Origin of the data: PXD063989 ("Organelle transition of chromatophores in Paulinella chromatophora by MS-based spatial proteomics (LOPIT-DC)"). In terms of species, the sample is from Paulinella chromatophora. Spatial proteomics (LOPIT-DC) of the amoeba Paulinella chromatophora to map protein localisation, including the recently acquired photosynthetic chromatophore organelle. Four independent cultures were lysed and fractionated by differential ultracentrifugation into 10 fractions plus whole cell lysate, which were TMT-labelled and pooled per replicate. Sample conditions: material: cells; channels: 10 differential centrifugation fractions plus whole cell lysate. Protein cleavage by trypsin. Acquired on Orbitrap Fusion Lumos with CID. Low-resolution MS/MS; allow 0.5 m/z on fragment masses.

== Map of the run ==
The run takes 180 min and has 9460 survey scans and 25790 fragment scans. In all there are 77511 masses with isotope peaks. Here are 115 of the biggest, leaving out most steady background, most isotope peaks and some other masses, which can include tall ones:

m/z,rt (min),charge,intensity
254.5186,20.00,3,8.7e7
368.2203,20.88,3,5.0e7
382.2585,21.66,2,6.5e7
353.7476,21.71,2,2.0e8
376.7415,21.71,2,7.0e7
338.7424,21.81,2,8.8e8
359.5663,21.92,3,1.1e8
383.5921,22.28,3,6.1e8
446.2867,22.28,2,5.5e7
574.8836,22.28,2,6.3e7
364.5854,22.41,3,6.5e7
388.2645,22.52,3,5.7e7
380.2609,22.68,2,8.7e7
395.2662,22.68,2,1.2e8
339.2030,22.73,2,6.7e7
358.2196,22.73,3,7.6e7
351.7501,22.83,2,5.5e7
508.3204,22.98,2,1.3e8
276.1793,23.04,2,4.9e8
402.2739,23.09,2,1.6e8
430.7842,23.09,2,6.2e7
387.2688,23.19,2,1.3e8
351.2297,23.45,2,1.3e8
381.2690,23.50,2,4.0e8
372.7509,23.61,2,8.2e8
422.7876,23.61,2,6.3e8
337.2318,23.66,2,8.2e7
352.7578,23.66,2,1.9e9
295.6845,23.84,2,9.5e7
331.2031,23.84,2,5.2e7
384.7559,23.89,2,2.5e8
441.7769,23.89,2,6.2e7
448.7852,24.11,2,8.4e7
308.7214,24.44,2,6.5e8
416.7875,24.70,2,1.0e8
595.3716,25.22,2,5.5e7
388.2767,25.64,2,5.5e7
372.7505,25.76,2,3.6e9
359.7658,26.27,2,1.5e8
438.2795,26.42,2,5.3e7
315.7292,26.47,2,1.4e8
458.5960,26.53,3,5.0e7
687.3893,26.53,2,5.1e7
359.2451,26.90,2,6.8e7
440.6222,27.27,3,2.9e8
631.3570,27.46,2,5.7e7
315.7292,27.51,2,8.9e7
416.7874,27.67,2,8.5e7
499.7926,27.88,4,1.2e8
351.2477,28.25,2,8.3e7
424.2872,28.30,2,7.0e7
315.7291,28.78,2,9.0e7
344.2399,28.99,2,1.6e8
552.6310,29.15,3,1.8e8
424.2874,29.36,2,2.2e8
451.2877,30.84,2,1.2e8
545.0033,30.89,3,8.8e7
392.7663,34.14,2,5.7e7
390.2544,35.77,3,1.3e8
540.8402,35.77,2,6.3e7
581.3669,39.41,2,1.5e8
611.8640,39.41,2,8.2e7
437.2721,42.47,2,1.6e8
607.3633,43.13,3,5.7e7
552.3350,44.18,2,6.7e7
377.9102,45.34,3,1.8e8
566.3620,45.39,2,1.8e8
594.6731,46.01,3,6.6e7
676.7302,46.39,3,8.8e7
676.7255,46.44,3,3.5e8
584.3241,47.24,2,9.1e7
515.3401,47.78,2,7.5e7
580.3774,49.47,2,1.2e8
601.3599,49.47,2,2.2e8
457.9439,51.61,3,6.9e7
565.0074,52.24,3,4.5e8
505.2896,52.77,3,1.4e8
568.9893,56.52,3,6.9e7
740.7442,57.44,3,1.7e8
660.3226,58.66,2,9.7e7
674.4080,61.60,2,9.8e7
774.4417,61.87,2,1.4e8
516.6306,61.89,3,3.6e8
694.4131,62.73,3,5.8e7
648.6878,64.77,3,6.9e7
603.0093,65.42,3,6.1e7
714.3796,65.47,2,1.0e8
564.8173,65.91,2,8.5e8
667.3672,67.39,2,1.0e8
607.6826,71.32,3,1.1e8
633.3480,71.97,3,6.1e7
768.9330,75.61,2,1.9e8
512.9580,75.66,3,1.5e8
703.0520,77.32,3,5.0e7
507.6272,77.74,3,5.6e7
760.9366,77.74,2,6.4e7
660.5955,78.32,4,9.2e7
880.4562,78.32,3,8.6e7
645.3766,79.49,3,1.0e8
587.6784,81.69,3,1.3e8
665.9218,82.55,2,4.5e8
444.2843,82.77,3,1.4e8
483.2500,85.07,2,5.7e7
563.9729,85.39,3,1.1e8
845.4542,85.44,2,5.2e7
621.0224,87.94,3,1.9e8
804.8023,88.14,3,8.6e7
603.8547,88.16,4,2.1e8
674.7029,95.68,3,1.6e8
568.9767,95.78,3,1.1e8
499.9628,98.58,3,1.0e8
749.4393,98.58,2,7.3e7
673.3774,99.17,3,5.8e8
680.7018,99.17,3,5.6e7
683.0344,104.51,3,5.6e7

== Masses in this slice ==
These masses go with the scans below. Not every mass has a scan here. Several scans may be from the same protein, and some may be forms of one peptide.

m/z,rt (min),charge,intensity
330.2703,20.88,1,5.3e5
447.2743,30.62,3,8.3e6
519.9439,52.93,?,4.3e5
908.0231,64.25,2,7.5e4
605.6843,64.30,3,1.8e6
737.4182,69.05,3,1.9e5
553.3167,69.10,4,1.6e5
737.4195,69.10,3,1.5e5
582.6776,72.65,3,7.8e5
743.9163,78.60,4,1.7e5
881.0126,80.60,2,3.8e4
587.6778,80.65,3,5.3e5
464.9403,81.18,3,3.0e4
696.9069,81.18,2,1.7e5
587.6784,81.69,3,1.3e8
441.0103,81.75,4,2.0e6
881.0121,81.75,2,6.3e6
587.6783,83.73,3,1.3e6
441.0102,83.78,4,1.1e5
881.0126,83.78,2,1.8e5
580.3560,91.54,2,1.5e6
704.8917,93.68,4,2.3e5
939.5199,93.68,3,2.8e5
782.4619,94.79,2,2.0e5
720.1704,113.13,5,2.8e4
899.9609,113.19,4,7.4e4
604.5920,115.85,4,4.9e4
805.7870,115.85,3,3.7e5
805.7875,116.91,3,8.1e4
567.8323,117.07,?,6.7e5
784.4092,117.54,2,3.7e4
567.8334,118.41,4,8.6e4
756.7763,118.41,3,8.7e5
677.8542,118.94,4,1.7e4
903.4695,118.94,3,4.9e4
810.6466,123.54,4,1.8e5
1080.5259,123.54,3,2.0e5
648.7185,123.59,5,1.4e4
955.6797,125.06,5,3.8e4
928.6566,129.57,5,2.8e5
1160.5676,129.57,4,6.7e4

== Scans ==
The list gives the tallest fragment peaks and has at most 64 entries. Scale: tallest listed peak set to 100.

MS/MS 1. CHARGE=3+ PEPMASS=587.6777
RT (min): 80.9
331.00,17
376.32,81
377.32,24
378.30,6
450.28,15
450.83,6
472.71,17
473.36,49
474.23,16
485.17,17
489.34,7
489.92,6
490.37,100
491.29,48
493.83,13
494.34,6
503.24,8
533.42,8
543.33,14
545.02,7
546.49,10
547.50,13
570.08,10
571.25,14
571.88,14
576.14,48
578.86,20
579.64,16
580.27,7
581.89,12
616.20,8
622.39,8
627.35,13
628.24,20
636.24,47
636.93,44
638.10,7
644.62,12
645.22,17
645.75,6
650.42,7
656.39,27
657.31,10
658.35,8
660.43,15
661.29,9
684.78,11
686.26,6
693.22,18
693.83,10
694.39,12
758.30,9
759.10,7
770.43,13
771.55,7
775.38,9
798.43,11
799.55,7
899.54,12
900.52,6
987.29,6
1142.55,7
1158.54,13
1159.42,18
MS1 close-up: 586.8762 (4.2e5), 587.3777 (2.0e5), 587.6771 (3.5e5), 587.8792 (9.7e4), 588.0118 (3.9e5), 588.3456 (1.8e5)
Interpreted peaks: 376.32 y1, 490.37 y2, 660.43 y4, 331.00 y4(2+), 775.38 y5, 543.33 b3, 656.39 b4, 770.43 b5, 899.54 b6, 450.28 b6(2+), 493.83 b7(2+), 1158.54 b9, 636.24 b10(2+), 693.22 b11(2+), 473.36 y2-NH3, 627.35 b10-H2O(2+), 581.89 p-H2O(3+), 377.32 y1 13C, 474.23 y2-NH3 13C, 657.31 b4 13C, 771.55 b5 13C, 900.52 b6 13C
Plausible peptides:
1. [TMT6plex]-VTLINESDGLNK[TMT6plex]	0.99

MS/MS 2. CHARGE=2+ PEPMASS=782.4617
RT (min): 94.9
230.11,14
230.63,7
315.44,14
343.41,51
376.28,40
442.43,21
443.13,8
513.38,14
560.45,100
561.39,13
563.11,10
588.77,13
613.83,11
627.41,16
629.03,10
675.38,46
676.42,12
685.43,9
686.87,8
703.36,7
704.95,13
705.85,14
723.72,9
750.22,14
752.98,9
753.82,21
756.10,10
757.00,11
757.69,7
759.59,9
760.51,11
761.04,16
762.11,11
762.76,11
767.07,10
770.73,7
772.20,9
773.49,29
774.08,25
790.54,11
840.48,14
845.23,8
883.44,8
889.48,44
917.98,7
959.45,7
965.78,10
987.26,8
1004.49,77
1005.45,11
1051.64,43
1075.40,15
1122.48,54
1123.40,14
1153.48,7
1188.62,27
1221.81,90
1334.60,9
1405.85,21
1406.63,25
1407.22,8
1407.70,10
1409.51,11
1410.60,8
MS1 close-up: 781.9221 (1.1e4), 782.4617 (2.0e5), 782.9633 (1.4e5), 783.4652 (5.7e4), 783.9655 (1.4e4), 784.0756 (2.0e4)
Interpreted peaks: 376.28 y1, 560.45 y3, 675.38 y4, 790.54 y5, 1051.64 y7, 1122.48 y8, 1221.81 y9, 343.41 b1, 442.43 b2, 513.38 b3, 627.41 b4, 889.48 b6, 1004.49 b7, 1188.62 b9, 773.49 p-H2O(2+), 561.39 y3 13C, 676.42 y4 13C, 1005.45 b7 13C, 1123.40 y8 13C
Plausible peptides:
1. [TMT6plex]-IVANFDDALK[TMT6plex]	0.99

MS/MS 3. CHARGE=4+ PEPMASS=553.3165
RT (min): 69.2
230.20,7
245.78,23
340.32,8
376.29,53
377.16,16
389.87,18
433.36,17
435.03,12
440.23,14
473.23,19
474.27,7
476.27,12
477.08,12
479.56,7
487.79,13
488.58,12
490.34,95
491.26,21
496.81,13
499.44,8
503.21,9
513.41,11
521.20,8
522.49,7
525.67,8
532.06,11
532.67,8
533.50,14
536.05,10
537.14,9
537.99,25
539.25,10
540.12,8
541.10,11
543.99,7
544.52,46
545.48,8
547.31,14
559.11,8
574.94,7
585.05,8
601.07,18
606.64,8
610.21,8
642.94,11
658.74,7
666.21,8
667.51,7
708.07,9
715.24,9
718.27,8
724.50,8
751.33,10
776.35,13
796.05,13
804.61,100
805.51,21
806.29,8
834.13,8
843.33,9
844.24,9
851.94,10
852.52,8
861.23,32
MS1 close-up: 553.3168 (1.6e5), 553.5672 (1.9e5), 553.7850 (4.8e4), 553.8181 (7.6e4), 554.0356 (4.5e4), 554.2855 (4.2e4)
Compared with scan 1, the neutral mass is about 449.23 Da heavier. The peaks in common include scan 1's y1 and y2. Shifted by that mass, divided by the ion's charge: that scan's b10(2+) to 861.23 (b14(2+) here).
Interpreted peaks: 376.29 y1, 490.34 y2, 340.32 b4(2+), 389.87 b5(2+), 440.23 b6(2+), 804.61 b13(2+), 861.23 b14(2+), 544.52 b8-H2O(2+) or y8-H2O(2+), 610.21 y9(2+) or b9(2+), 377.16 y1 13C, 491.26 y2 13C
Plausible peptides:
1. ASYK[TMT6plex]VTLINESDGLNK[TMT6plex]	0.99

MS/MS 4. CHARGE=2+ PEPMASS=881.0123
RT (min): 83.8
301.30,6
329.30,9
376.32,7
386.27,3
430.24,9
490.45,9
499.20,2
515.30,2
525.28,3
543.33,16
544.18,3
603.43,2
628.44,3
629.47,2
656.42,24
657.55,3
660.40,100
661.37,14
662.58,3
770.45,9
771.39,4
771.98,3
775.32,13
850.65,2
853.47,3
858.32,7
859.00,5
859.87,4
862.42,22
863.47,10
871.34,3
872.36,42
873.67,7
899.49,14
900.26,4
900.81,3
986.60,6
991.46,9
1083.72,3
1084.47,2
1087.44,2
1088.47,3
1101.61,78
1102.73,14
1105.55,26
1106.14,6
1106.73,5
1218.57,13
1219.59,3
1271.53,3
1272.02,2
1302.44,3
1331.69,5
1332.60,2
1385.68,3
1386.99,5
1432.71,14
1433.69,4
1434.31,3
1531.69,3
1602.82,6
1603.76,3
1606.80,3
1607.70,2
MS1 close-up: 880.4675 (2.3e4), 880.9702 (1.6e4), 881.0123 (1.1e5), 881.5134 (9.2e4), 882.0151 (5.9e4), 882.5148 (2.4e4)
The same neutral mass as scan 1, in a different charge state, but 3 min later. The peaks in common include scan 1's b3, b4, b5, b6, y1, y2, y4 and y5.
Interpreted peaks: 376.32 y1, 490.45 y2, 603.43 y3, 660.40 y4, 775.32 y5, 862.42 y6, 991.46 y7, 1105.55 y8, 1218.57 y9, 1331.69 y10, 1432.71 y11, 329.30 b1, 430.24 b2, 543.33 b3, 656.42 b4, 770.45 b5, 899.49 b6, 986.60 b7, 1101.61 b8, 1271.53 b10, 1385.68 b11, 1087.44 y8-H2O, 1088.47 y8-NH3, 525.28 b3-H2O, 1084.47 b8-NH3, 301.30 a1, 515.30 a3, 628.44 a4, 872.36 p-H2O(2+), 544.18 b3 13C, 657.55 b4 13C, 661.37 y4 13C, 771.39 b5 13C, 863.47 y6 13C, 1102.73 b8 13C, 1219.59 y9 13C, 1332.60 y10 13C, 1433.69 y11 13C
Plausible peptides:
1. [TMT6plex]-VTLINESDGLNK[TMT6plex]	0.99

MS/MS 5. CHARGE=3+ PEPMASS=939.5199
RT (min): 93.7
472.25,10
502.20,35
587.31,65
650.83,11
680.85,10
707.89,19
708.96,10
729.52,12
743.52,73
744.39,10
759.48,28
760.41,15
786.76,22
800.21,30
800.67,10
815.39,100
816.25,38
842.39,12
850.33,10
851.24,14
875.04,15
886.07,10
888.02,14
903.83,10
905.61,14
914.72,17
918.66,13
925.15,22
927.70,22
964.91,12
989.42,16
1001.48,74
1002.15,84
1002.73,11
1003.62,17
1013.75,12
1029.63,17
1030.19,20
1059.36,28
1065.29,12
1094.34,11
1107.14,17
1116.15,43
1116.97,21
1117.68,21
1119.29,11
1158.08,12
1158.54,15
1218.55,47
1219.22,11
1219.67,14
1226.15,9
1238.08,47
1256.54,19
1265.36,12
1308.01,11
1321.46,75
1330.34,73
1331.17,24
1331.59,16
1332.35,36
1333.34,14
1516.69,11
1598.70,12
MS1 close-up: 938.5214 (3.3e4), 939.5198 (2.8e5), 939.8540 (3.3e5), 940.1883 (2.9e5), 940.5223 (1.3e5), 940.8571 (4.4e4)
Interpreted peaks: 502.20 y4, 759.48 y6, 989.42 y8, 1117.68 y9, 1218.55 y10, 1331.59 y11, 1516.69 y13, 1001.48 y15(2+), 1059.36 y16(2+), 1238.08 y19(2+), 472.25 b2, 587.31 b3, 815.39 b5, 650.83 b7(2+), 707.89 b8(2+), 743.52 b9(2+), 1598.70 b10, 800.21 b10(2+), 850.33 b11(2+), 914.72 b12(2+), 964.91 b13(2+), 1029.63 b14(2+), 1158.54 b16(2+), 1265.36 b18(2+), 1321.46 b19(2+), 905.61 b12-H2O(2+), 760.41 y6 13C, 816.25 b5 13C
Plausible peptides:
1. [TMT6plex]-LEDIDK[TMT6plex]QNALTQTEQETLIR	0.99

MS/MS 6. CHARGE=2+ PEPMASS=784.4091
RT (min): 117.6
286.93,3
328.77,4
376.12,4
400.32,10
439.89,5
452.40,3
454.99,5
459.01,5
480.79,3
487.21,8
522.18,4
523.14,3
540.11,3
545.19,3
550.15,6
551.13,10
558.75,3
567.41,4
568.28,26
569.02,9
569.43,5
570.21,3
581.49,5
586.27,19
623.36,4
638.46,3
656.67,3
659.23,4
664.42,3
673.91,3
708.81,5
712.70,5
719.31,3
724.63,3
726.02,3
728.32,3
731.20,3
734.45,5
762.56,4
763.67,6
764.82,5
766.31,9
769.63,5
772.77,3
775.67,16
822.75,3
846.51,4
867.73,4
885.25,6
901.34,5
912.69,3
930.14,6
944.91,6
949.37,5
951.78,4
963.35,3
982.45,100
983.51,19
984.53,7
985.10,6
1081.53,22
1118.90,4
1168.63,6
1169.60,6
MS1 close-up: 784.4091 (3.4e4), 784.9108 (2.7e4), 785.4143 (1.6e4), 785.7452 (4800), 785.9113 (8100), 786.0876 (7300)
Interpreted peaks: 522.18 y4, 982.45 y8, 1081.53 y9, 1168.63 y10, 400.32 b4, 487.21 b5, 586.27 b6, 568.28 b6-H2O, 569.02 b6-NH3, 775.67 p-H2O(2+), 983.51 y8 13C, 1169.60 y10 13C
Plausible peptides:
1. DGNLSVPSLYSIFR	0.40
2. DGNLSVPSLYSLFR	0.40
3. none of these	0.20
These differ only by I and L, which have the same mass.

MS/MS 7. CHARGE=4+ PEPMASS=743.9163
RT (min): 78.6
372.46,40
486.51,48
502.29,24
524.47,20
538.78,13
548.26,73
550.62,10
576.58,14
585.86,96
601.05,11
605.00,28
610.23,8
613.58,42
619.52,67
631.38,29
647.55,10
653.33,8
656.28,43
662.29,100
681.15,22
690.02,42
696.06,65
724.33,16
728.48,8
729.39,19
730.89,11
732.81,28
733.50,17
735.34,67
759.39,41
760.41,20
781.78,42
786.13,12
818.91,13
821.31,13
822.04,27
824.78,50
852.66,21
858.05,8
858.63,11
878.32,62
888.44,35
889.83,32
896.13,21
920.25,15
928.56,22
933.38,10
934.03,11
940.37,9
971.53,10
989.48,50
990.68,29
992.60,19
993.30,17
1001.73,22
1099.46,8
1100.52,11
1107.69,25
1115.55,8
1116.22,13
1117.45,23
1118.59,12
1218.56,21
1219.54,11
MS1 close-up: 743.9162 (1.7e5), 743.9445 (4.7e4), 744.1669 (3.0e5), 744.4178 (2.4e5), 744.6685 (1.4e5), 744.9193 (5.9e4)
Relative to scan 5, this peptide measures about 156.10 Da heavier. Shared peaks include scan 5's y4, y6, y8, y9, y10 and y15(2+). Shifted by that mass, divided by the ion's charge: that scan's b5 to 971.53 (b6 here), b8(2+) to 786.13 (b9(2+) here), b10(2+) to 878.32 (b11(2+) here), b11(2+) to 928.56 (b12(2+) here), b14(2+) to 1107.69 (b15(2+) here).
Interpreted peaks: 502.29 y4, 631.38 y5, 759.39 y6, 888.44 y7, 989.48 y8, 1117.45 y9, 1218.56 y10, 1001.73 y15(2+), 1115.55 y17(2+), 372.46 b4(2+), 971.53 b6, 486.51 b6(2+), 786.13 b9(2+), 548.26 b10(3+), 878.32 b11(2+), 585.86 b11(3+), 928.56 b12(2+), 619.52 b12(3+), 696.06 b14(3+), 1107.69 b15(2+), 896.13 b19(3+), 1100.52 y9-NH3, 992.60 b13(2+) or y15-H2O(2+), 760.41 y6 13C, 990.68 y8 13C, 1118.59 y9 13C, 1219.54 y10 13C
Plausible peptides:
1. [TMT6plex]-RLEDIDK[TMT6plex]QNALTQTEQETLIR	0.99

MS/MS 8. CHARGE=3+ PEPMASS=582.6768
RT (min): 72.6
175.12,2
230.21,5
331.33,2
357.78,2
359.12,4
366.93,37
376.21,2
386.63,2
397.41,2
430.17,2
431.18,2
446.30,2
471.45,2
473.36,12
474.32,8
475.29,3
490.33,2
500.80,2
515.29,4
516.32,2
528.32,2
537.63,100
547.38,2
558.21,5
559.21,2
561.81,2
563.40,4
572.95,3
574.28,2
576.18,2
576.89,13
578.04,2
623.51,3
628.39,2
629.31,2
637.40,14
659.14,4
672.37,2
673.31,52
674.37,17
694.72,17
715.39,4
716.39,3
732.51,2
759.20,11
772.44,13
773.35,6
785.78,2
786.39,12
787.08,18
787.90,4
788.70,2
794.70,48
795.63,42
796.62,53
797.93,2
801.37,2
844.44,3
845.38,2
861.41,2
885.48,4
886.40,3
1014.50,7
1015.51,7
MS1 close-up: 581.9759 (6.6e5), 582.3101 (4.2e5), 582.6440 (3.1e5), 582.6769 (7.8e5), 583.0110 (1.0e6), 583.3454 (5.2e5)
Interpreted peaks: 175.12 y1, 732.51 y4, 366.93 y4(2+), 537.63 y7(2+), 659.14 y9(2+), 694.72 y10(2+), 359.12 b1, 430.17 b2, 558.21 b3, 673.31 b4, 772.44 b5, 885.48 b6, 1014.50 b7, 786.39 b10(2+), 515.29 y2-NH3, 628.39 y3-NH3, 331.33 a1, 576.89 p-H2O(3+), 516.32 y2-NH3 13C, 559.21 b3 13C, 674.37 b4 13C, 773.35 b5 13C
Plausible peptides:
1. [TMT6plex]-EAQDVLESLK[TMT6plex]R	0.95

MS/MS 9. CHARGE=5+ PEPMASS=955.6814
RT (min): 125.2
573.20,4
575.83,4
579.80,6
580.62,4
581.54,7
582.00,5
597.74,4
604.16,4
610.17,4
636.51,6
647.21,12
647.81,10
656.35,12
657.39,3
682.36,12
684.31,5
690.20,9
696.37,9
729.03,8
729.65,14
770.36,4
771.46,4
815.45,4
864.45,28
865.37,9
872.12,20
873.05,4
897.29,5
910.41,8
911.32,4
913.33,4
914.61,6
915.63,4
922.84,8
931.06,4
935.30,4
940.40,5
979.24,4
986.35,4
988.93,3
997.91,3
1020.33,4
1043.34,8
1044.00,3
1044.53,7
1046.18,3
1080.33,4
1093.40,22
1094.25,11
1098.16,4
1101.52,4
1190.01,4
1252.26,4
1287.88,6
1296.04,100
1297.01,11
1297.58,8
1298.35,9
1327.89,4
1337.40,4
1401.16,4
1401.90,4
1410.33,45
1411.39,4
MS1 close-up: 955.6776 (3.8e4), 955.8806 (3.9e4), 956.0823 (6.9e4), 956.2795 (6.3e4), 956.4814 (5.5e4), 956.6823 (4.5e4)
Interpreted peaks: 682.36 y5, 910.41 y7, 1296.04 y22(2+), 656.35 b4, 770.36 b5, 1101.52 b8, 872.12 b12(2+), 1093.40 b16(2+), 657.39 b4 13C, 911.32 y7 13C
Plausible peptides:
1. [TMT6plex]-VTLINESDGLNK[TMT6plex]TIEVPDDQYILDAAEEQGIDLPYSC[Carbamidomethyl]R with a sodium ion in place of a proton (+21.982 Da) (unlocalised)	0.40
2. none of these	0.60

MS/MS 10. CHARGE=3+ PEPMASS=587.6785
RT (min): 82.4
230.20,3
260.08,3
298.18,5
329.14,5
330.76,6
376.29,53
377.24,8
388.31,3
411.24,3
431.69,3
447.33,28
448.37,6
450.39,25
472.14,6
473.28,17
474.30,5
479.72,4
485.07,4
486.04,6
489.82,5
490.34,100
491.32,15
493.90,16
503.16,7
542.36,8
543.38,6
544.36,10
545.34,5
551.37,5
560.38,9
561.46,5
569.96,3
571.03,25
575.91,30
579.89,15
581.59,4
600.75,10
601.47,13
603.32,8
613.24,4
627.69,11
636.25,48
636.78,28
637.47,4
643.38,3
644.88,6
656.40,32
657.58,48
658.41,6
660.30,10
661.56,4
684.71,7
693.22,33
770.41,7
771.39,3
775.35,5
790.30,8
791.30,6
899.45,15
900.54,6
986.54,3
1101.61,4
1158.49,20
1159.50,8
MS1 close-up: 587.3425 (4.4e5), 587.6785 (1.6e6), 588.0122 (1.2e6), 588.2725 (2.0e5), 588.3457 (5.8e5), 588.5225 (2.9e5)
Same precursor as scan 1. The peaks in common include scan 1's b9, b10(2+), b11(2+), y1, y2, y4, y4(2+) and y5.
Interpreted peaks: 376.29 y1, 490.34 y2, 603.32 y3, 660.30 y4, 330.76 y4(2+), 775.35 y5, 388.31 y5(2+), 431.69 y6(2+), 329.14 b1, 656.40 b4, 770.41 b5, 899.45 b6, 450.39 b6(2+), 986.54 b7, 493.90 b7(2+), 1101.61 b8, 551.37 b8(2+), 1158.49 b9, 579.89 b9(2+), 636.25 b10(2+), 693.22 b11(2+), 473.28 y2-NH3, 643.38 y4-NH3, 544.36 y8-H2O(2+), 600.75 y9-H2O(2+), 657.58 y10-H2O(2+), 542.36 b8-H2O(2+), 571.03 b9-H2O(2+), 627.69 b10-H2O(2+) or b10-NH3(2+), 377.24 y1 13C, 474.30 y2-NH3 13C, 491.32 y2 13C, 771.39 b5 13C, 900.54 b6 13C, 1159.50 b9 13C
Plausible peptides:
1. [TMT6plex]-VTLINESDGLNK[TMT6plex]	0.99

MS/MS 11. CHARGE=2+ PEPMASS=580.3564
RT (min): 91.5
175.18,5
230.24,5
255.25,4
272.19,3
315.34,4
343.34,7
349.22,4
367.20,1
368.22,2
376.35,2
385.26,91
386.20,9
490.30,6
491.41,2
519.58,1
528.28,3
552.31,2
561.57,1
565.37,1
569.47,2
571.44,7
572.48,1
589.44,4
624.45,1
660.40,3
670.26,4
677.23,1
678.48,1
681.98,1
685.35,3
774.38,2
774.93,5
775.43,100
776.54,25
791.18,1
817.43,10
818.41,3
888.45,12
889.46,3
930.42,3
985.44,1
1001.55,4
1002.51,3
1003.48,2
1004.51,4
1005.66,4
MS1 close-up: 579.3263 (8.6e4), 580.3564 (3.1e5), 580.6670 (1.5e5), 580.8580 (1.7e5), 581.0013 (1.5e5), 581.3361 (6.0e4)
Interpreted peaks: 175.18 y1, 272.19 y2, 385.26 y3, 670.26 y6, 817.43 y7, 343.34 b1, 490.30 b2, 589.44 b3, 660.40 b4, 775.43 b5, 888.45 b6, 368.22 y3-NH3, 315.34 a1, 386.20 y3 13C, 491.41 b2 13C, 776.54 b5 13C, 818.41 y7 13C, 889.46 b6 13C
Plausible peptides:
1. [TMT6plex]-LFVADLPR	0.99

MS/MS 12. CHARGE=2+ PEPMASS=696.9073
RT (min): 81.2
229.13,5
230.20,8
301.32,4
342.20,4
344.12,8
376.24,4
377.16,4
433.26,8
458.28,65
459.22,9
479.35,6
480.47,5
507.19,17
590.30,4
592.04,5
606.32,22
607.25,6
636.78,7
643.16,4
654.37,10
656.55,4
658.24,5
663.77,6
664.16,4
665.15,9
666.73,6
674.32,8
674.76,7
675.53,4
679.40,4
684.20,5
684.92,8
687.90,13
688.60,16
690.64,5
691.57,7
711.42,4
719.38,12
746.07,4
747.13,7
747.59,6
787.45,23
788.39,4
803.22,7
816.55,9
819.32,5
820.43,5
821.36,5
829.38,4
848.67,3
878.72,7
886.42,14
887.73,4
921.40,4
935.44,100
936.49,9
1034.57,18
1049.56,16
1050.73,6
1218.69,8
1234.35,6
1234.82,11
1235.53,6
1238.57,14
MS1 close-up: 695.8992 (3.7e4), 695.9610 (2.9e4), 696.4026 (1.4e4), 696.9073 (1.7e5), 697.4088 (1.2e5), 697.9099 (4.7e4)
Interpreted peaks: 458.28 y4, 674.32 y6, 787.45 y7, 886.42 y8, 1049.56 y9, 344.12 b1, 507.19 b2, 606.32 b3, 719.38 b4, 820.43 b5, 935.44 b6, 1034.57 b7, 1218.69 b9, 229.13 y2-NH3, 342.20 y3-NH3, 479.35 a2, 687.90 p-H2O(2+), 459.22 y4 13C, 607.25 b3 13C, 788.39 y7 13C, 936.49 b6 13C, 1050.73 y9 13C
Plausible peptides:
1. [TMT6plex]-NYVITDVIAR	0.99

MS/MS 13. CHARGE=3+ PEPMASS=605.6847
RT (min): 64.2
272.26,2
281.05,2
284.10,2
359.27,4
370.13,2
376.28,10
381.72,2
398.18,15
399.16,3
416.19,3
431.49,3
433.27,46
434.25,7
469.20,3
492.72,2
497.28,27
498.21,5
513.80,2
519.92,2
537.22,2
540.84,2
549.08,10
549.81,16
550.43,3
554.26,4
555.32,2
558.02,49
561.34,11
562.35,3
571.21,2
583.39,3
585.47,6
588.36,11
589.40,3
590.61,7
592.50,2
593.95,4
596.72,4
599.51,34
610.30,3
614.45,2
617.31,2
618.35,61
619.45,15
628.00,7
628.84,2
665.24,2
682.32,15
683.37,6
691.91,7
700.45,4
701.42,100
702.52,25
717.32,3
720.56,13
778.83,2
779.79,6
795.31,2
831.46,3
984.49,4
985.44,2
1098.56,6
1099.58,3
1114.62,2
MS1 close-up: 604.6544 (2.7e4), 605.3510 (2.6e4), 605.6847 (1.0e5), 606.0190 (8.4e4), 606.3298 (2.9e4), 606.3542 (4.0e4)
Interpreted peaks: 376.28 y1, 433.27 y2, 561.34 y3, 618.35 y4, 717.32 y5, 831.46 y6, 1114.62 y9, 558.02 y9(2+), 588.36 b4, 701.42 b5, 984.49 b8, 492.72 b8(2+), 1098.56 b9, 549.81 b9(2+), 599.51 b10(2+), 628.00 b11(2+), 691.91 b12(2+), 720.56 b13(2+), 700.45 y5-NH3, 434.25 y2 13C, 562.35 y3 13C, 589.40 b4 13C, 619.45 y4 13C, 702.52 b5 13C, 985.44 b8 13C, 1099.58 b9 13C
Plausible peptides:
1. [TMT6plex]-GTSILPGENVGQGK[TMT6plex]	0.99

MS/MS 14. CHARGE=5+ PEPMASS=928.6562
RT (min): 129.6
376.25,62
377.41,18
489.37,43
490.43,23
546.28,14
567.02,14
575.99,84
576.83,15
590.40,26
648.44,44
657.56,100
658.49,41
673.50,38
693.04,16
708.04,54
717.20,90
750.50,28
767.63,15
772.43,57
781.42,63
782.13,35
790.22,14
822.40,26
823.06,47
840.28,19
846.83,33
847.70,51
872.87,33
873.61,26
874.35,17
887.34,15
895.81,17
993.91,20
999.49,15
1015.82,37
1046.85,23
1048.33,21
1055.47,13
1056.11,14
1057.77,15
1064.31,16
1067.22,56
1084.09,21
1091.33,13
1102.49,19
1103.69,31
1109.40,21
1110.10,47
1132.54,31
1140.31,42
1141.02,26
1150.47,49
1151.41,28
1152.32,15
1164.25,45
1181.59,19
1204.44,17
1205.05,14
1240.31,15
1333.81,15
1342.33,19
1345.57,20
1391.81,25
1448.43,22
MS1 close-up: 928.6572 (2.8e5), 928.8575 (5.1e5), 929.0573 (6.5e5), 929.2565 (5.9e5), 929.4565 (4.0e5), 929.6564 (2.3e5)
Interpreted peaks: 376.25 y1, 489.37 y2, 590.40 y3, 750.50 y4, 1150.47 y8, 575.99 y8(2+), 657.56 y9(2+), 693.04 y10(2+), 822.40 y12(2+), 673.50 b5, 772.43 b6, 887.34 b7, 1102.49 b9, 1345.57 b11, 1140.31 b19(2+), 1204.44 b20(2+), 1240.31 b21(2+), 1342.33 b23(2+), 1391.81 b24(2+), 1448.43 b25(2+), 377.41 y1 13C, 1151.41 y8 13C
Plausible peptides:
1. [TMT6plex]-ITAGTVDQSDQSFLDDDQIEAGFVLTC[Carbamidomethyl]VAYPTSDC[Carbamidomethyl]TIK[TMT6plex]	0.90

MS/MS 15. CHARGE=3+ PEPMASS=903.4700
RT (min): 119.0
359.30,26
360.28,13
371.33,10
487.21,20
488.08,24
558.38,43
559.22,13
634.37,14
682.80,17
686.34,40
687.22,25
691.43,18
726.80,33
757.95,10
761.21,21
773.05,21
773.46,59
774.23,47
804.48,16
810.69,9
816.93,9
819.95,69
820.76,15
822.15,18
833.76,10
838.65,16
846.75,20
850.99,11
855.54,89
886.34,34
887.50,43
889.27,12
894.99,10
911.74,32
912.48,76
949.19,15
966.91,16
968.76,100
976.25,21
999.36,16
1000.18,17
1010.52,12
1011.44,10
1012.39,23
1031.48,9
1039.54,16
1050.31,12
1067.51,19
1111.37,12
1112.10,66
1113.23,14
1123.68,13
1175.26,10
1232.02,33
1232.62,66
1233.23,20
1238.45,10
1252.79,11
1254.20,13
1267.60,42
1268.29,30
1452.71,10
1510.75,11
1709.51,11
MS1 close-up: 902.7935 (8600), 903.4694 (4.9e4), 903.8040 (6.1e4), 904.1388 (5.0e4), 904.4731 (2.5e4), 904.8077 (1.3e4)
Interpreted peaks: 359.30 y3, 558.38 y5, 686.34 y6, 773.46 y7, 886.34 y8, 999.36 y9, 634.37 b4, 1123.68 b9, 1252.79 b10, 691.43 b11(2+), 1452.71 b12, 726.80 b12(2+), 819.95 b14(2+), 855.54 b15(2+), 911.74 b16(2+), 968.76 b17(2+), 1012.39 b18(2+), 1232.62 b22(2+), 1267.60 b23(2+), 487.21 y4 or b3, 1111.37 y21(2+) or b20(2+), 559.22 y5 13C
Plausible peptides:
1. [TMT6plex]-SGIFDSLSSEEAGEAILSQAQLAR	0.99

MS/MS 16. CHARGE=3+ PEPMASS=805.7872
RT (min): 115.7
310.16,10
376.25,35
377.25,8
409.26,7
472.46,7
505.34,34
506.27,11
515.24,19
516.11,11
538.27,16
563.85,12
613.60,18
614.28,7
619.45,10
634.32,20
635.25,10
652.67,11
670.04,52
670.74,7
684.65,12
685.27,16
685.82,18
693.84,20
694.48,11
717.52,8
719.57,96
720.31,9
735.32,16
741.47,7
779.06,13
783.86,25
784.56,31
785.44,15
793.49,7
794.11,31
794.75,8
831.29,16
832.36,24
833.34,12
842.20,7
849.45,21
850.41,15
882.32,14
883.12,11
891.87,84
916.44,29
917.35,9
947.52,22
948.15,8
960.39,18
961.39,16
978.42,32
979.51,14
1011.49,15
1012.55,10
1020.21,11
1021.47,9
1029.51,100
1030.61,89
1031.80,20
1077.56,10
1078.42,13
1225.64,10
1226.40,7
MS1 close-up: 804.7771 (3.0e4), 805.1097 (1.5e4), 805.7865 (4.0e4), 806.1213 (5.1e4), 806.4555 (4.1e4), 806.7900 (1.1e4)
Interpreted peaks: 376.25 y1, 505.34 y2, 634.32 y3, 735.32 y4, 849.45 y5, 978.42 y6, 1077.56 y7, 693.84 y10(2+), 1020.21 y16(2+), 916.44 b6, 1029.51 b7, 563.85 b8(2+), 1225.64 b9, 613.60 b9(2+), 670.04 b10(2+), 719.57 b11(2+), 783.86 b12(2+), 891.87 b14(2+), 741.47 y11-H2O(2+), 506.27 y2 13C, 635.25 y3 13C, 917.35 b6 13C, 979.51 y6 13C
Plausible peptides:
1. [TMT6plex]-M[Oxidation]IEPSIIPVLVENTEEK[TMT6plex]	0.99

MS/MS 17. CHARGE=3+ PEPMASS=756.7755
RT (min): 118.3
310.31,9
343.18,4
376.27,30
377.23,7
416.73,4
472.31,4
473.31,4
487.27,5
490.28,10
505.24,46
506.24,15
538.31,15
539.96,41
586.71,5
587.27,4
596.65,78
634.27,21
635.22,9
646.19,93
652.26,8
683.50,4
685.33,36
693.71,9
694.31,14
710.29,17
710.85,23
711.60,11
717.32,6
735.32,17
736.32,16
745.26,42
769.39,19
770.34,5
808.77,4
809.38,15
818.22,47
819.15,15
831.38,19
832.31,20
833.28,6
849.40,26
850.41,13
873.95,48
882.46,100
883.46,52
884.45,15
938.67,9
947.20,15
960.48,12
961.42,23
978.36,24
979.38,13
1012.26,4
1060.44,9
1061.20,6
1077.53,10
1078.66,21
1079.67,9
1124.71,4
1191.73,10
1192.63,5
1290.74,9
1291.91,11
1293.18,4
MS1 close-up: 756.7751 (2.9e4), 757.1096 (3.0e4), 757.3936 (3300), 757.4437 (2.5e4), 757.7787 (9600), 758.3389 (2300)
Against scan 16, this peptide measures about 147.04 Da lighter. Recurring here: scan 16's y1, y2, y3, y4, y5, y6, y7 and y10(2+). Shifted by that mass, divided by the ion's charge: scan 16's b6 to 769.39 (b5 here), b9 to 1078.66 (b8 here), b9(2+) to 539.96 (b8(2+) here), b10(2+) to 596.65 (b9(2+) here), b11(2+) to 646.19 (b10(2+) here).
Interpreted peaks: 376.27 y1, 505.24 y2, 634.27 y3, 735.32 y4, 849.40 y5, 978.36 y6, 1077.53 y7, 694.31 y10(2+), 343.18 b1, 472.31 b2, 769.39 b5, 1078.66 b8, 539.96 b8(2+), 1191.73 b9, 596.65 b9(2+), 1290.74 b10, 646.19 b10(2+), 710.85 b11(2+), 818.22 b13(2+), 947.20 b15(2+), 487.27 y2-H2O, 717.32 y4-H2O, 831.38 y5-H2O, 832.31 y5-NH3, 960.48 y6-H2O, 1060.44 y7-NH3, 586.71 y8-H2O(2+), 882.46 b6 or b14(2+), 961.42 y6-NH3 or b7-H2O, 377.23 y1 13C, 506.24 y2 13C, 635.22 y3 13C, 770.34 b5 13C, 833.28 y5-NH3 13C, 979.38 y6 13C, 1079.67 b8 13C, 1192.63 b9 13C
Plausible peptides:
1. [TMT6plex]-IEPSIIPVLVENTEEK[TMT6plex]	0.99

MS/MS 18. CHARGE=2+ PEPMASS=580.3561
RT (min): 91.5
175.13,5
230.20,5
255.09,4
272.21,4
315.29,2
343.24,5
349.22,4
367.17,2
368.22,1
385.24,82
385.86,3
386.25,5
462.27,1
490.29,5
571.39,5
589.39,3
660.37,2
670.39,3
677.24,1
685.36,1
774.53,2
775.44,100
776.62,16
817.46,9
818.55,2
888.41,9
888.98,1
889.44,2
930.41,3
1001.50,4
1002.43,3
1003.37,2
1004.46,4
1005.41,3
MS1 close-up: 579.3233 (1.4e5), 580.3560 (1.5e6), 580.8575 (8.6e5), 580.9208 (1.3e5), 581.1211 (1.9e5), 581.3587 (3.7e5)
Same precursor as scan 11 and at about the same time. Shared peaks include that scan's b4, b5, b6, y1, y2, y3, y6 and y7.
Interpreted peaks: 175.13 y1, 272.21 y2, 385.24 y3, 670.39 y6, 817.46 y7, 343.24 b1, 490.29 b2, 589.39 b3, 660.37 b4, 775.44 b5, 888.41 b6, 255.09 y2-NH3, 367.17 y3-H2O, 315.29 a1, 776.62 b5 13C, 818.55 y7 13C
Plausible peptides:
1. [TMT6plex]-LFVADLPR	0.99

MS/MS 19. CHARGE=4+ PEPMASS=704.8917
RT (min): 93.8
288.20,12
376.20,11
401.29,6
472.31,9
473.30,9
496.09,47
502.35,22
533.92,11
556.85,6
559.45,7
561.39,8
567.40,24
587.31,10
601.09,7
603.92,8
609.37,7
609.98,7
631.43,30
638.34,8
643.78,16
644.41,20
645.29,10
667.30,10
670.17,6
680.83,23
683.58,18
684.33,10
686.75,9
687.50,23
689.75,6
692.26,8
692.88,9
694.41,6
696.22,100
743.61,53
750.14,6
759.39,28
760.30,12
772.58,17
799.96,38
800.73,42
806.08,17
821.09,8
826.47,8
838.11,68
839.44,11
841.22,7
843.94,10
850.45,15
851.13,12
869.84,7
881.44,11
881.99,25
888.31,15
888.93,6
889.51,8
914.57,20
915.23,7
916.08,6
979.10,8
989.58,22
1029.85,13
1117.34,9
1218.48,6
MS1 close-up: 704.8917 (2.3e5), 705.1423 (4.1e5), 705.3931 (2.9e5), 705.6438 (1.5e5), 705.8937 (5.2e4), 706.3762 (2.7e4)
Same neutral mass as scan 5, in a different charge state and at about the same time. The peaks in common include scan 5's b3, b9(2+), b10(2+), b11(2+), b12(2+), b14(2+), y4 and y8.
Interpreted peaks: 288.20 y2, 401.29 y3, 502.35 y4, 631.43 y5, 989.58 y8, 609.98 y10(2+), 472.31 b2, 587.31 b3, 743.61 b9(2+), 799.96 b10(2+), 850.45 b11(2+), 914.57 b12(2+), 1029.85 b14(2+), 692.88 y12-H2O(2+), 759.39 y6 or y13(2+)
Plausible peptides:
1. [TMT6plex]-LEDIDK[TMT6plex]QNALTQTEQETLIR	0.99

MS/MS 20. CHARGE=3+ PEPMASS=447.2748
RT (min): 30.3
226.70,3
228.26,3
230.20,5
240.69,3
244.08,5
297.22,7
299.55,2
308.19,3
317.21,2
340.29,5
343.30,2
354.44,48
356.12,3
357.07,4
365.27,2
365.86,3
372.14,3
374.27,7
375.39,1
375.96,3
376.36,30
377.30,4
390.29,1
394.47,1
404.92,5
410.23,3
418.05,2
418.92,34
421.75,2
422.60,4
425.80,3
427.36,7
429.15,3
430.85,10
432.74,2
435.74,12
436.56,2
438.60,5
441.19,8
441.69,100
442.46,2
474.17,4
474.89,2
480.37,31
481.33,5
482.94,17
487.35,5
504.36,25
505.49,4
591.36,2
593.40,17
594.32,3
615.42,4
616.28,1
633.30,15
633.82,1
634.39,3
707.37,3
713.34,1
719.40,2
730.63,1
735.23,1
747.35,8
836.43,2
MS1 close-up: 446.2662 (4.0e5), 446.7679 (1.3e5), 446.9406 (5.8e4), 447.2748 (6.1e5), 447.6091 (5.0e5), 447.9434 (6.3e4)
Interpreted peaks: 376.36 y1, 504.36 y2, 633.30 y3, 747.35 y4, 374.27 y4(2+), 430.85 y5(2+), 343.30 b1, 480.37 b2, 593.40 b3, 707.37 b4, 354.44 b4(2+), 418.92 b5(2+), 482.94 b6(2+), 615.42 y3-H2O, 441.69 p-H2O(3+), 377.30 y1 13C, 481.33 b2 13C, 505.49 y2 13C, 594.32 b3 13C, 616.28 y3-H2O 13C
Plausible peptides:
1. [TMT6plex]-LHLNEQK[TMT6plex]	0.99

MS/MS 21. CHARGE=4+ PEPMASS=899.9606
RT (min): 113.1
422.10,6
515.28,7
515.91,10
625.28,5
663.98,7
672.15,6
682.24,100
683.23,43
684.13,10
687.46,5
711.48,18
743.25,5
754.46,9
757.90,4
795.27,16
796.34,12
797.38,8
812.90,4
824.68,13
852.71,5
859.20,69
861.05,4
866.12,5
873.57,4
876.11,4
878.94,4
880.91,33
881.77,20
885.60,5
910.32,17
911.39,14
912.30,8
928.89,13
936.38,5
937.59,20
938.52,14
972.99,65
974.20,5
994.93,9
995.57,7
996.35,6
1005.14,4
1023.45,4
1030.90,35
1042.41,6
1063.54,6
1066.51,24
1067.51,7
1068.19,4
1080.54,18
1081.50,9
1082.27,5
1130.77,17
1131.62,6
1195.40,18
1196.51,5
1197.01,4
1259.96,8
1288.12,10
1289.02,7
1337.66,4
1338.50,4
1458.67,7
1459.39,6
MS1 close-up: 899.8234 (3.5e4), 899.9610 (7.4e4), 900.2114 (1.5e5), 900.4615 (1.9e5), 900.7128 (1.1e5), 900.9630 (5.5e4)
Interpreted peaks: 422.10 y3, 682.24 y5, 795.27 y6, 910.32 y7, 1023.45 y8, 1080.54 y9, 1337.66 y11, 515.28 b5(2+), 824.68 b10(2+), 880.91 b11(2+), 937.59 b12(2+), 994.93 b13(2+), 1030.90 b14(2+), 1066.51 b15(2+), 1130.77 b16(2+), 1195.40 b17(2+), 1288.12 b19(2+), 683.23 y5 13C, 1081.50 y9 13C
Plausible peptides:
1. [TMT6plex]-K[TMT6plex]TIEVPDDQYILDAAEEQGIDLPYSC[Carbamidomethyl]R	0.99

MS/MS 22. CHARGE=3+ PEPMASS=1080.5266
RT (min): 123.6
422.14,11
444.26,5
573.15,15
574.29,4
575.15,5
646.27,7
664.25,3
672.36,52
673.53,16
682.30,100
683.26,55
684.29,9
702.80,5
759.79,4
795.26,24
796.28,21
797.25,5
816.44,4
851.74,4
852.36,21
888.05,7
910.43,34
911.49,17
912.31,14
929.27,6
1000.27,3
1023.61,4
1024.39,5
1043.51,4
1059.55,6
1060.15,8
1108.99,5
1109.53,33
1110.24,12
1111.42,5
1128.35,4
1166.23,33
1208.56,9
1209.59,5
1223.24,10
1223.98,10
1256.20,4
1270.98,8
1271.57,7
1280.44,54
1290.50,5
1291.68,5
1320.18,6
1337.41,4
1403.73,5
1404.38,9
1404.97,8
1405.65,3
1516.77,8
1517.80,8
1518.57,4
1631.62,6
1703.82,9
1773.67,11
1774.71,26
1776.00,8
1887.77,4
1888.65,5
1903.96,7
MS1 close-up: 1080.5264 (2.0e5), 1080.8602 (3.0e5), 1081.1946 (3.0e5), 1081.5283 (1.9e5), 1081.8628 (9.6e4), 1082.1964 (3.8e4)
Compared with scan 21, this peptide measures about 357.26 Da lighter. Recurring here: that scan's y3, y5, y6, y7, y8 and y11. Shifted by that mass, divided by the ion's charge: scan 21's b14(2+) to 852.36 (b13(2+) here), b19(2+) to 1108.99 (b18(2+) here).
Interpreted peaks: 422.14 y3, 682.30 y5, 795.26 y6, 910.43 y7, 1023.61 y8, 1208.56 y10, 1337.41 y11, 444.26 b2, 573.15 b3, 672.36 b4, 1290.50 b9, 1403.73 b10, 1516.77 b11, 1631.62 b12, 852.36 b13(2+), 1773.67 b14, 1108.99 b18(2+), 1223.24 b20(2+), 664.25 y5-H2O, 574.29 b3 13C, 673.53 b4 13C, 683.26 y5 13C, 911.49 y7 13C, 1209.59 y10 13C, 1517.80 b11 13C
Plausible peptides:
1. [TMT6plex]-TIEVPDDQYILDAAEEQGIDLPYSC[Carbamidomethyl]R	0.99

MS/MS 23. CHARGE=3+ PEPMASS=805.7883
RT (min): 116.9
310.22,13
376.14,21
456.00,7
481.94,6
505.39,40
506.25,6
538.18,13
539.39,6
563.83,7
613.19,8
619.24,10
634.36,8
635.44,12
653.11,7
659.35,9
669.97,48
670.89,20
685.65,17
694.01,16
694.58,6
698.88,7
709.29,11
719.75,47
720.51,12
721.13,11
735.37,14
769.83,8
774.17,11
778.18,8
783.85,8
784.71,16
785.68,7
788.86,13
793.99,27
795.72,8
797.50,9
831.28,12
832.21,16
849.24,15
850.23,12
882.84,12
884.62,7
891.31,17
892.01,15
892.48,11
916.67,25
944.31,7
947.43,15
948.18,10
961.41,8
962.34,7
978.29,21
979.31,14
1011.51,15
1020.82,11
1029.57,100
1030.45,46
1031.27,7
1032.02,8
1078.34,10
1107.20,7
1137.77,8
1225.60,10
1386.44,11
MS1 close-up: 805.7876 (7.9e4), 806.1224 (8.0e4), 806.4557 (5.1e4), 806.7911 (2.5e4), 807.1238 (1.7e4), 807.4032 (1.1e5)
The same precursor as scan 16. Shared peaks include that scan's b12(2+), y1, y2, y3, y4, y5, y6 and y10(2+).
Interpreted peaks: 376.14 y1, 505.39 y2, 634.36 y3, 735.37 y4, 849.24 y5, 978.29 y6, 694.01 y10(2+), 619.24 b3, 916.67 b6, 1029.57 b7, 563.83 b8(2+), 1225.60 b9, 613.19 b9(2+), 669.97 b10(2+), 719.75 b11(2+), 783.85 b12(2+), 961.41 y6-NH3, 506.25 y2 13C, 979.31 y6 13C, 1030.45 b7 13C
Plausible peptides:
1. [TMT6plex]-M[Oxidation]IEPSIIPVLVENTEEK[TMT6plex]	0.99

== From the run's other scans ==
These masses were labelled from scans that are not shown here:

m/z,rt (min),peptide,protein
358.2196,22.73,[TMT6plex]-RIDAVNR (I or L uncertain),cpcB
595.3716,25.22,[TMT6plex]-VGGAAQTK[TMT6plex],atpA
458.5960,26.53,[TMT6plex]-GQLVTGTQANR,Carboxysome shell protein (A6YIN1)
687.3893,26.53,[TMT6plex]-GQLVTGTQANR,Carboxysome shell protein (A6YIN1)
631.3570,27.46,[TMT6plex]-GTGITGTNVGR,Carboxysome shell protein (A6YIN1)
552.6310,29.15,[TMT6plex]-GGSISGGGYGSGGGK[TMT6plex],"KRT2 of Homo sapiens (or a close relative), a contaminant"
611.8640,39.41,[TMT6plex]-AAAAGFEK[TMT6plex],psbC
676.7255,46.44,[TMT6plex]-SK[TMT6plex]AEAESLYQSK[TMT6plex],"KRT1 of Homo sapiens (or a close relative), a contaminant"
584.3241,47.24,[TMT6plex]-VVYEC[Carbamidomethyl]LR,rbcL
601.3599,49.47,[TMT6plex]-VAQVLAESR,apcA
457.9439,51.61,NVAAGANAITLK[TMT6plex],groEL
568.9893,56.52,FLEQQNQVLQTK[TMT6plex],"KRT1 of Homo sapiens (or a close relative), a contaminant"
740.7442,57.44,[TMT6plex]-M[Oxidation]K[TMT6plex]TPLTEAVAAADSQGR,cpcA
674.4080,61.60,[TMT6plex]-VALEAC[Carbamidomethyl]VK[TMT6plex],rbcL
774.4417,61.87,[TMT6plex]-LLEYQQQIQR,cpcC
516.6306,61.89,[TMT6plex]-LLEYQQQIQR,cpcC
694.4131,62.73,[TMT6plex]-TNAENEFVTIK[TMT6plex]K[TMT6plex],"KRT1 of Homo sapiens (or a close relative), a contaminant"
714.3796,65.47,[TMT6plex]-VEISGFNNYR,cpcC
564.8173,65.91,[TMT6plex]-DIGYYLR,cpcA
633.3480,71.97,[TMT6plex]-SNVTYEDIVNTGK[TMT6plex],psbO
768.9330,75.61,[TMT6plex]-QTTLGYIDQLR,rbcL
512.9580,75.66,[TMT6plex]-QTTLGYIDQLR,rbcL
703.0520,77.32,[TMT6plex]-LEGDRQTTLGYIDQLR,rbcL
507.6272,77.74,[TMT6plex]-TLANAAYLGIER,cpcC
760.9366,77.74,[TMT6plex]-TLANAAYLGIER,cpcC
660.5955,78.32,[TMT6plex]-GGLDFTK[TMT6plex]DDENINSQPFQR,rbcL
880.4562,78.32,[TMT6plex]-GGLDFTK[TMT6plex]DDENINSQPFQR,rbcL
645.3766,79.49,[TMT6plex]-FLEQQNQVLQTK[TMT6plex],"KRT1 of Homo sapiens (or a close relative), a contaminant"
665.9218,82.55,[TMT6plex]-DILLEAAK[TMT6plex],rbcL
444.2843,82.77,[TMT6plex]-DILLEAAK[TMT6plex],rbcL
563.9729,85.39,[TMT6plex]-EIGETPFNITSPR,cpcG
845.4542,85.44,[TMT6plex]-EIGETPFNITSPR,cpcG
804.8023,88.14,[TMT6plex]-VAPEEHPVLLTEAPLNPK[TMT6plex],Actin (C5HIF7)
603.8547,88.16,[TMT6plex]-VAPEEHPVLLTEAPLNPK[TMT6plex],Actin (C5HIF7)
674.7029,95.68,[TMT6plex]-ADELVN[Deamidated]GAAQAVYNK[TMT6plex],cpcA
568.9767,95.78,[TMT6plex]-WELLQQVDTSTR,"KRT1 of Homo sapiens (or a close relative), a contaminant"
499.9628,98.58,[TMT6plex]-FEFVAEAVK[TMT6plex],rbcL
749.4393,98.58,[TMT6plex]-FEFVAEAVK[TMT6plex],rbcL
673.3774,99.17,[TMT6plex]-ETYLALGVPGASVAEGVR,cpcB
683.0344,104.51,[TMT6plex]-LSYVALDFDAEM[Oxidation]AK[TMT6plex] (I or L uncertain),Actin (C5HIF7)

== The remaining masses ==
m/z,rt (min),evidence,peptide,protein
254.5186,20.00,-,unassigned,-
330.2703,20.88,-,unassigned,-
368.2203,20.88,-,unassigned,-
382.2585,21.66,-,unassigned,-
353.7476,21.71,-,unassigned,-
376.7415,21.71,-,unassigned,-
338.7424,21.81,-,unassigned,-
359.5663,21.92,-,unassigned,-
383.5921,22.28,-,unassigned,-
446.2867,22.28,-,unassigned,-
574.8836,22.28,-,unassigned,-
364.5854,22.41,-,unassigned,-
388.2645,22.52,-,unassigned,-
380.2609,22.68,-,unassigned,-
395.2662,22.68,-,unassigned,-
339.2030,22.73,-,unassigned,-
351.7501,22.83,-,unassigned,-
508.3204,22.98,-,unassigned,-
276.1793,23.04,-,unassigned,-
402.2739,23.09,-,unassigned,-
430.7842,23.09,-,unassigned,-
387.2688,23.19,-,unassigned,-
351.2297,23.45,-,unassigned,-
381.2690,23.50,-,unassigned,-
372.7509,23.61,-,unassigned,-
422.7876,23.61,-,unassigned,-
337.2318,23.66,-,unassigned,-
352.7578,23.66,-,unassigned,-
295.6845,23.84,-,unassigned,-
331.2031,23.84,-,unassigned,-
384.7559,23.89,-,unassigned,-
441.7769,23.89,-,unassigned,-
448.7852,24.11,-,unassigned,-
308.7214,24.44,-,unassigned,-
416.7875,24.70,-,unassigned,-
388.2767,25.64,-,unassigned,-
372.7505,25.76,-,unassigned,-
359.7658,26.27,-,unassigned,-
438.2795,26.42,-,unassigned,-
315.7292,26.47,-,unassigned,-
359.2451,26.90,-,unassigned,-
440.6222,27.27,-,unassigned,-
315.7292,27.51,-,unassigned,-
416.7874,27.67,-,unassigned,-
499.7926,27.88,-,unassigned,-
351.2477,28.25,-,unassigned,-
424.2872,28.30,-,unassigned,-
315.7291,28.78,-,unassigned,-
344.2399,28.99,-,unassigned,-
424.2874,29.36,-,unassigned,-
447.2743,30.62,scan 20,[TMT6plex]-LHLNEQK[TMT6plex],proA
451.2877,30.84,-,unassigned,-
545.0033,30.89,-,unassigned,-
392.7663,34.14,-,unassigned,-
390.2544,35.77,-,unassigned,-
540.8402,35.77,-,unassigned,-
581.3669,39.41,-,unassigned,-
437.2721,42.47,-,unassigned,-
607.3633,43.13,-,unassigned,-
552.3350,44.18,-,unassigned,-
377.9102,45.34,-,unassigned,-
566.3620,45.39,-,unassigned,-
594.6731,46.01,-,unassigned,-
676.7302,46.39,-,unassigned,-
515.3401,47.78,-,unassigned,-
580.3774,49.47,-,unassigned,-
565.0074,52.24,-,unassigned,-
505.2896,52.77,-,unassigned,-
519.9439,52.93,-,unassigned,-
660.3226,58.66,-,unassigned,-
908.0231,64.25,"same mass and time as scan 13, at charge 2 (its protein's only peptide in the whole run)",[TMT6plex]-GTSILPGENVGQGK[TMT6plex],rpl27 (rests on one peptide)
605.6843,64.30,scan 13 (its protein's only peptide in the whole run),[TMT6plex]-GTSILPGENVGQGK[TMT6plex],rpl27 (rests on one peptide)
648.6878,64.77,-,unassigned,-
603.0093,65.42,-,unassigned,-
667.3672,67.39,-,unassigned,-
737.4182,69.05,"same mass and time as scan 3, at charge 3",ASYK[TMT6plex]VTLINESDGLNK[TMT6plex],petF
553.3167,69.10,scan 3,ASYK[TMT6plex]VTLINESDGLNK[TMT6plex],petF
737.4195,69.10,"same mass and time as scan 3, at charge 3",ASYK[TMT6plex]VTLINESDGLNK[TMT6plex],petF
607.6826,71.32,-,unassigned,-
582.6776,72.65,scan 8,[TMT6plex]-EAQDVLESLK[TMT6plex]R,Histidine phosphotransferase (B1X529)
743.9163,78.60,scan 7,[TMT6plex]-RLEDIDK[TMT6plex]QNALTQTEQETLIR,Histidine phosphotransferase (B1X529)
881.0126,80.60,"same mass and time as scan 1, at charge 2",[TMT6plex]-VTLINESDGLNK[TMT6plex],petF
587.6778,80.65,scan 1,[TMT6plex]-VTLINESDGLNK[TMT6plex],petF
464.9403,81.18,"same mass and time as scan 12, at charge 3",[TMT6plex]-NYVITDVIAR,leuS
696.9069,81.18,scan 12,[TMT6plex]-NYVITDVIAR,leuS
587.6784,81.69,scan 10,[TMT6plex]-VTLINESDGLNK[TMT6plex],petF
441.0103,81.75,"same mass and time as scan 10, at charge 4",[TMT6plex]-VTLINESDGLNK[TMT6plex],petF
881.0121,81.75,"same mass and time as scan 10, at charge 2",[TMT6plex]-VTLINESDGLNK[TMT6plex],petF
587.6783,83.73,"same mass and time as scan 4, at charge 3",[TMT6plex]-VTLINESDGLNK[TMT6plex],petF
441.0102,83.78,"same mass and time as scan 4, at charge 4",[TMT6plex]-VTLINESDGLNK[TMT6plex],petF
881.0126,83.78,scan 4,[TMT6plex]-VTLINESDGLNK[TMT6plex],petF
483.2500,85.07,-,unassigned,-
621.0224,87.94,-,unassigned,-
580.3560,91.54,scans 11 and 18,[TMT6plex]-LFVADLPR,Histidine phosphotransferase (B1X529)
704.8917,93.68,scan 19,[TMT6plex]-LEDIDK[TMT6plex]QNALTQTEQETLIR,Histidine phosphotransferase (B1X529)
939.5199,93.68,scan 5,[TMT6plex]-LEDIDK[TMT6plex]QNALTQTEQETLIR,Histidine phosphotransferase (B1X529)
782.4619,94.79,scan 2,[TMT6plex]-IVANFDDALK[TMT6plex],proA
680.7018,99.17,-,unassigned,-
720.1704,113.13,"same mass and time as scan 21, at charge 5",[TMT6plex]-K[TMT6plex]TIEVPDDQYILDAAEEQGIDLPYSC[Carbamidomethyl]R,petF
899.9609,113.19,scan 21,[TMT6plex]-K[TMT6plex]TIEVPDDQYILDAAEEQGIDLPYSC[Carbamidomethyl]R,petF
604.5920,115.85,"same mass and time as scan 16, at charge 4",[TMT6plex]-M[Oxidation]IEPSIIPVLVENTEEK[TMT6plex],ndhJ
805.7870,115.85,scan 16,[TMT6plex]-M[Oxidation]IEPSIIPVLVENTEEK[TMT6plex],ndhJ
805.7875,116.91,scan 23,[TMT6plex]-M[Oxidation]IEPSIIPVLVENTEEK[TMT6plex],ndhJ
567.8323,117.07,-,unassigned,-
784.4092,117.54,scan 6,DGNLSVPSLYSIFR (only a guess),"ndhJ, if the peptide is right"
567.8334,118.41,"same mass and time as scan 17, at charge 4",[TMT6plex]-IEPSIIPVLVENTEEK[TMT6plex],ndhJ
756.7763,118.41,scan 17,[TMT6plex]-IEPSIIPVLVENTEEK[TMT6plex],ndhJ
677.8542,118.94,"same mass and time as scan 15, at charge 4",[TMT6plex]-SGIFDSLSSEEAGEAILSQAQLAR,leuS
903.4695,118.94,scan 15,[TMT6plex]-SGIFDSLSSEEAGEAILSQAQLAR,leuS
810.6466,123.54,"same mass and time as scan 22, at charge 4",[TMT6plex]-TIEVPDDQYILDAAEEQGIDLPYSC[Carbamidomethyl]R,petF
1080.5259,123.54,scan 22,[TMT6plex]-TIEVPDDQYILDAAEEQGIDLPYSC[Carbamidomethyl]R,petF
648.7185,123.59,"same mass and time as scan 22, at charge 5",[TMT6plex]-TIEVPDDQYILDAAEEQGIDLPYSC[Carbamidomethyl]R,petF
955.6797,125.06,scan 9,[TMT6plex]-VTLINESDGLNK[TMT6plex]TIEVPDDQYILDAAEEQGIDLPYSC[Carbamidomethyl]R + a sodium ion in place of a proton (+21.982 Da) (site open) (only a guess),"petF, if the peptide is right"
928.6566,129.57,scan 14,[TMT6plex]-ITAGTVDQSDQSFLDDDQIEAGFVLTC[Carbamidomethyl]VAYPTSDC[Carbamidomethyl]TIK[TMT6plex],petF
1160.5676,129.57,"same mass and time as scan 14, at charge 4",[TMT6plex]-ITAGTVDQSDQSFLDDDQIEAGFVLTC[Carbamidomethyl]VAYPTSDC[Carbamidomethyl]TIK[TMT6plex],petF

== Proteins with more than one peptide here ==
- Scans 1, 3, 4, 10, 14, 21 and 22: 5 peptides of Ferredoxin (petF, B1X597, Paulinella chromatophora). These scans cover residues 2-43 and 54-91 of its 99 residues. Scan 9 may belong here too.
- Scans 2 and 20: 2 peptides of glutamate-5-semialdehyde dehydrogenase (proA, B1X5R0, Paulinella chromatophora). These scans cover residues 77-83 and 326-335 of its 437 residues.
- Scans 5, 7, 8, 11, 18 and 19: 4 peptides of Histidine phosphotransferase (PCC_0621, B1X529, Paulinella chromatophora). These scans cover residues 51-58 and 70-101 of its 211 residues.
- Scans 12 and 15: 2 peptides of leucine--tRNA ligase (leuS, B1X3T6, Paulinella chromatophora). These scans cover residues 62-71 and 403-426 of its 878 residues.
- Scans 16, 17 and 23: 2 peptides of NAD(P)H-quinone oxidoreductase subunit J, organellar chromatophore (ndhJ, B1X4R3, Paulinella chromatophora). These scans cover residues 1-17 of its 192 residues. Scan 6 may belong here too.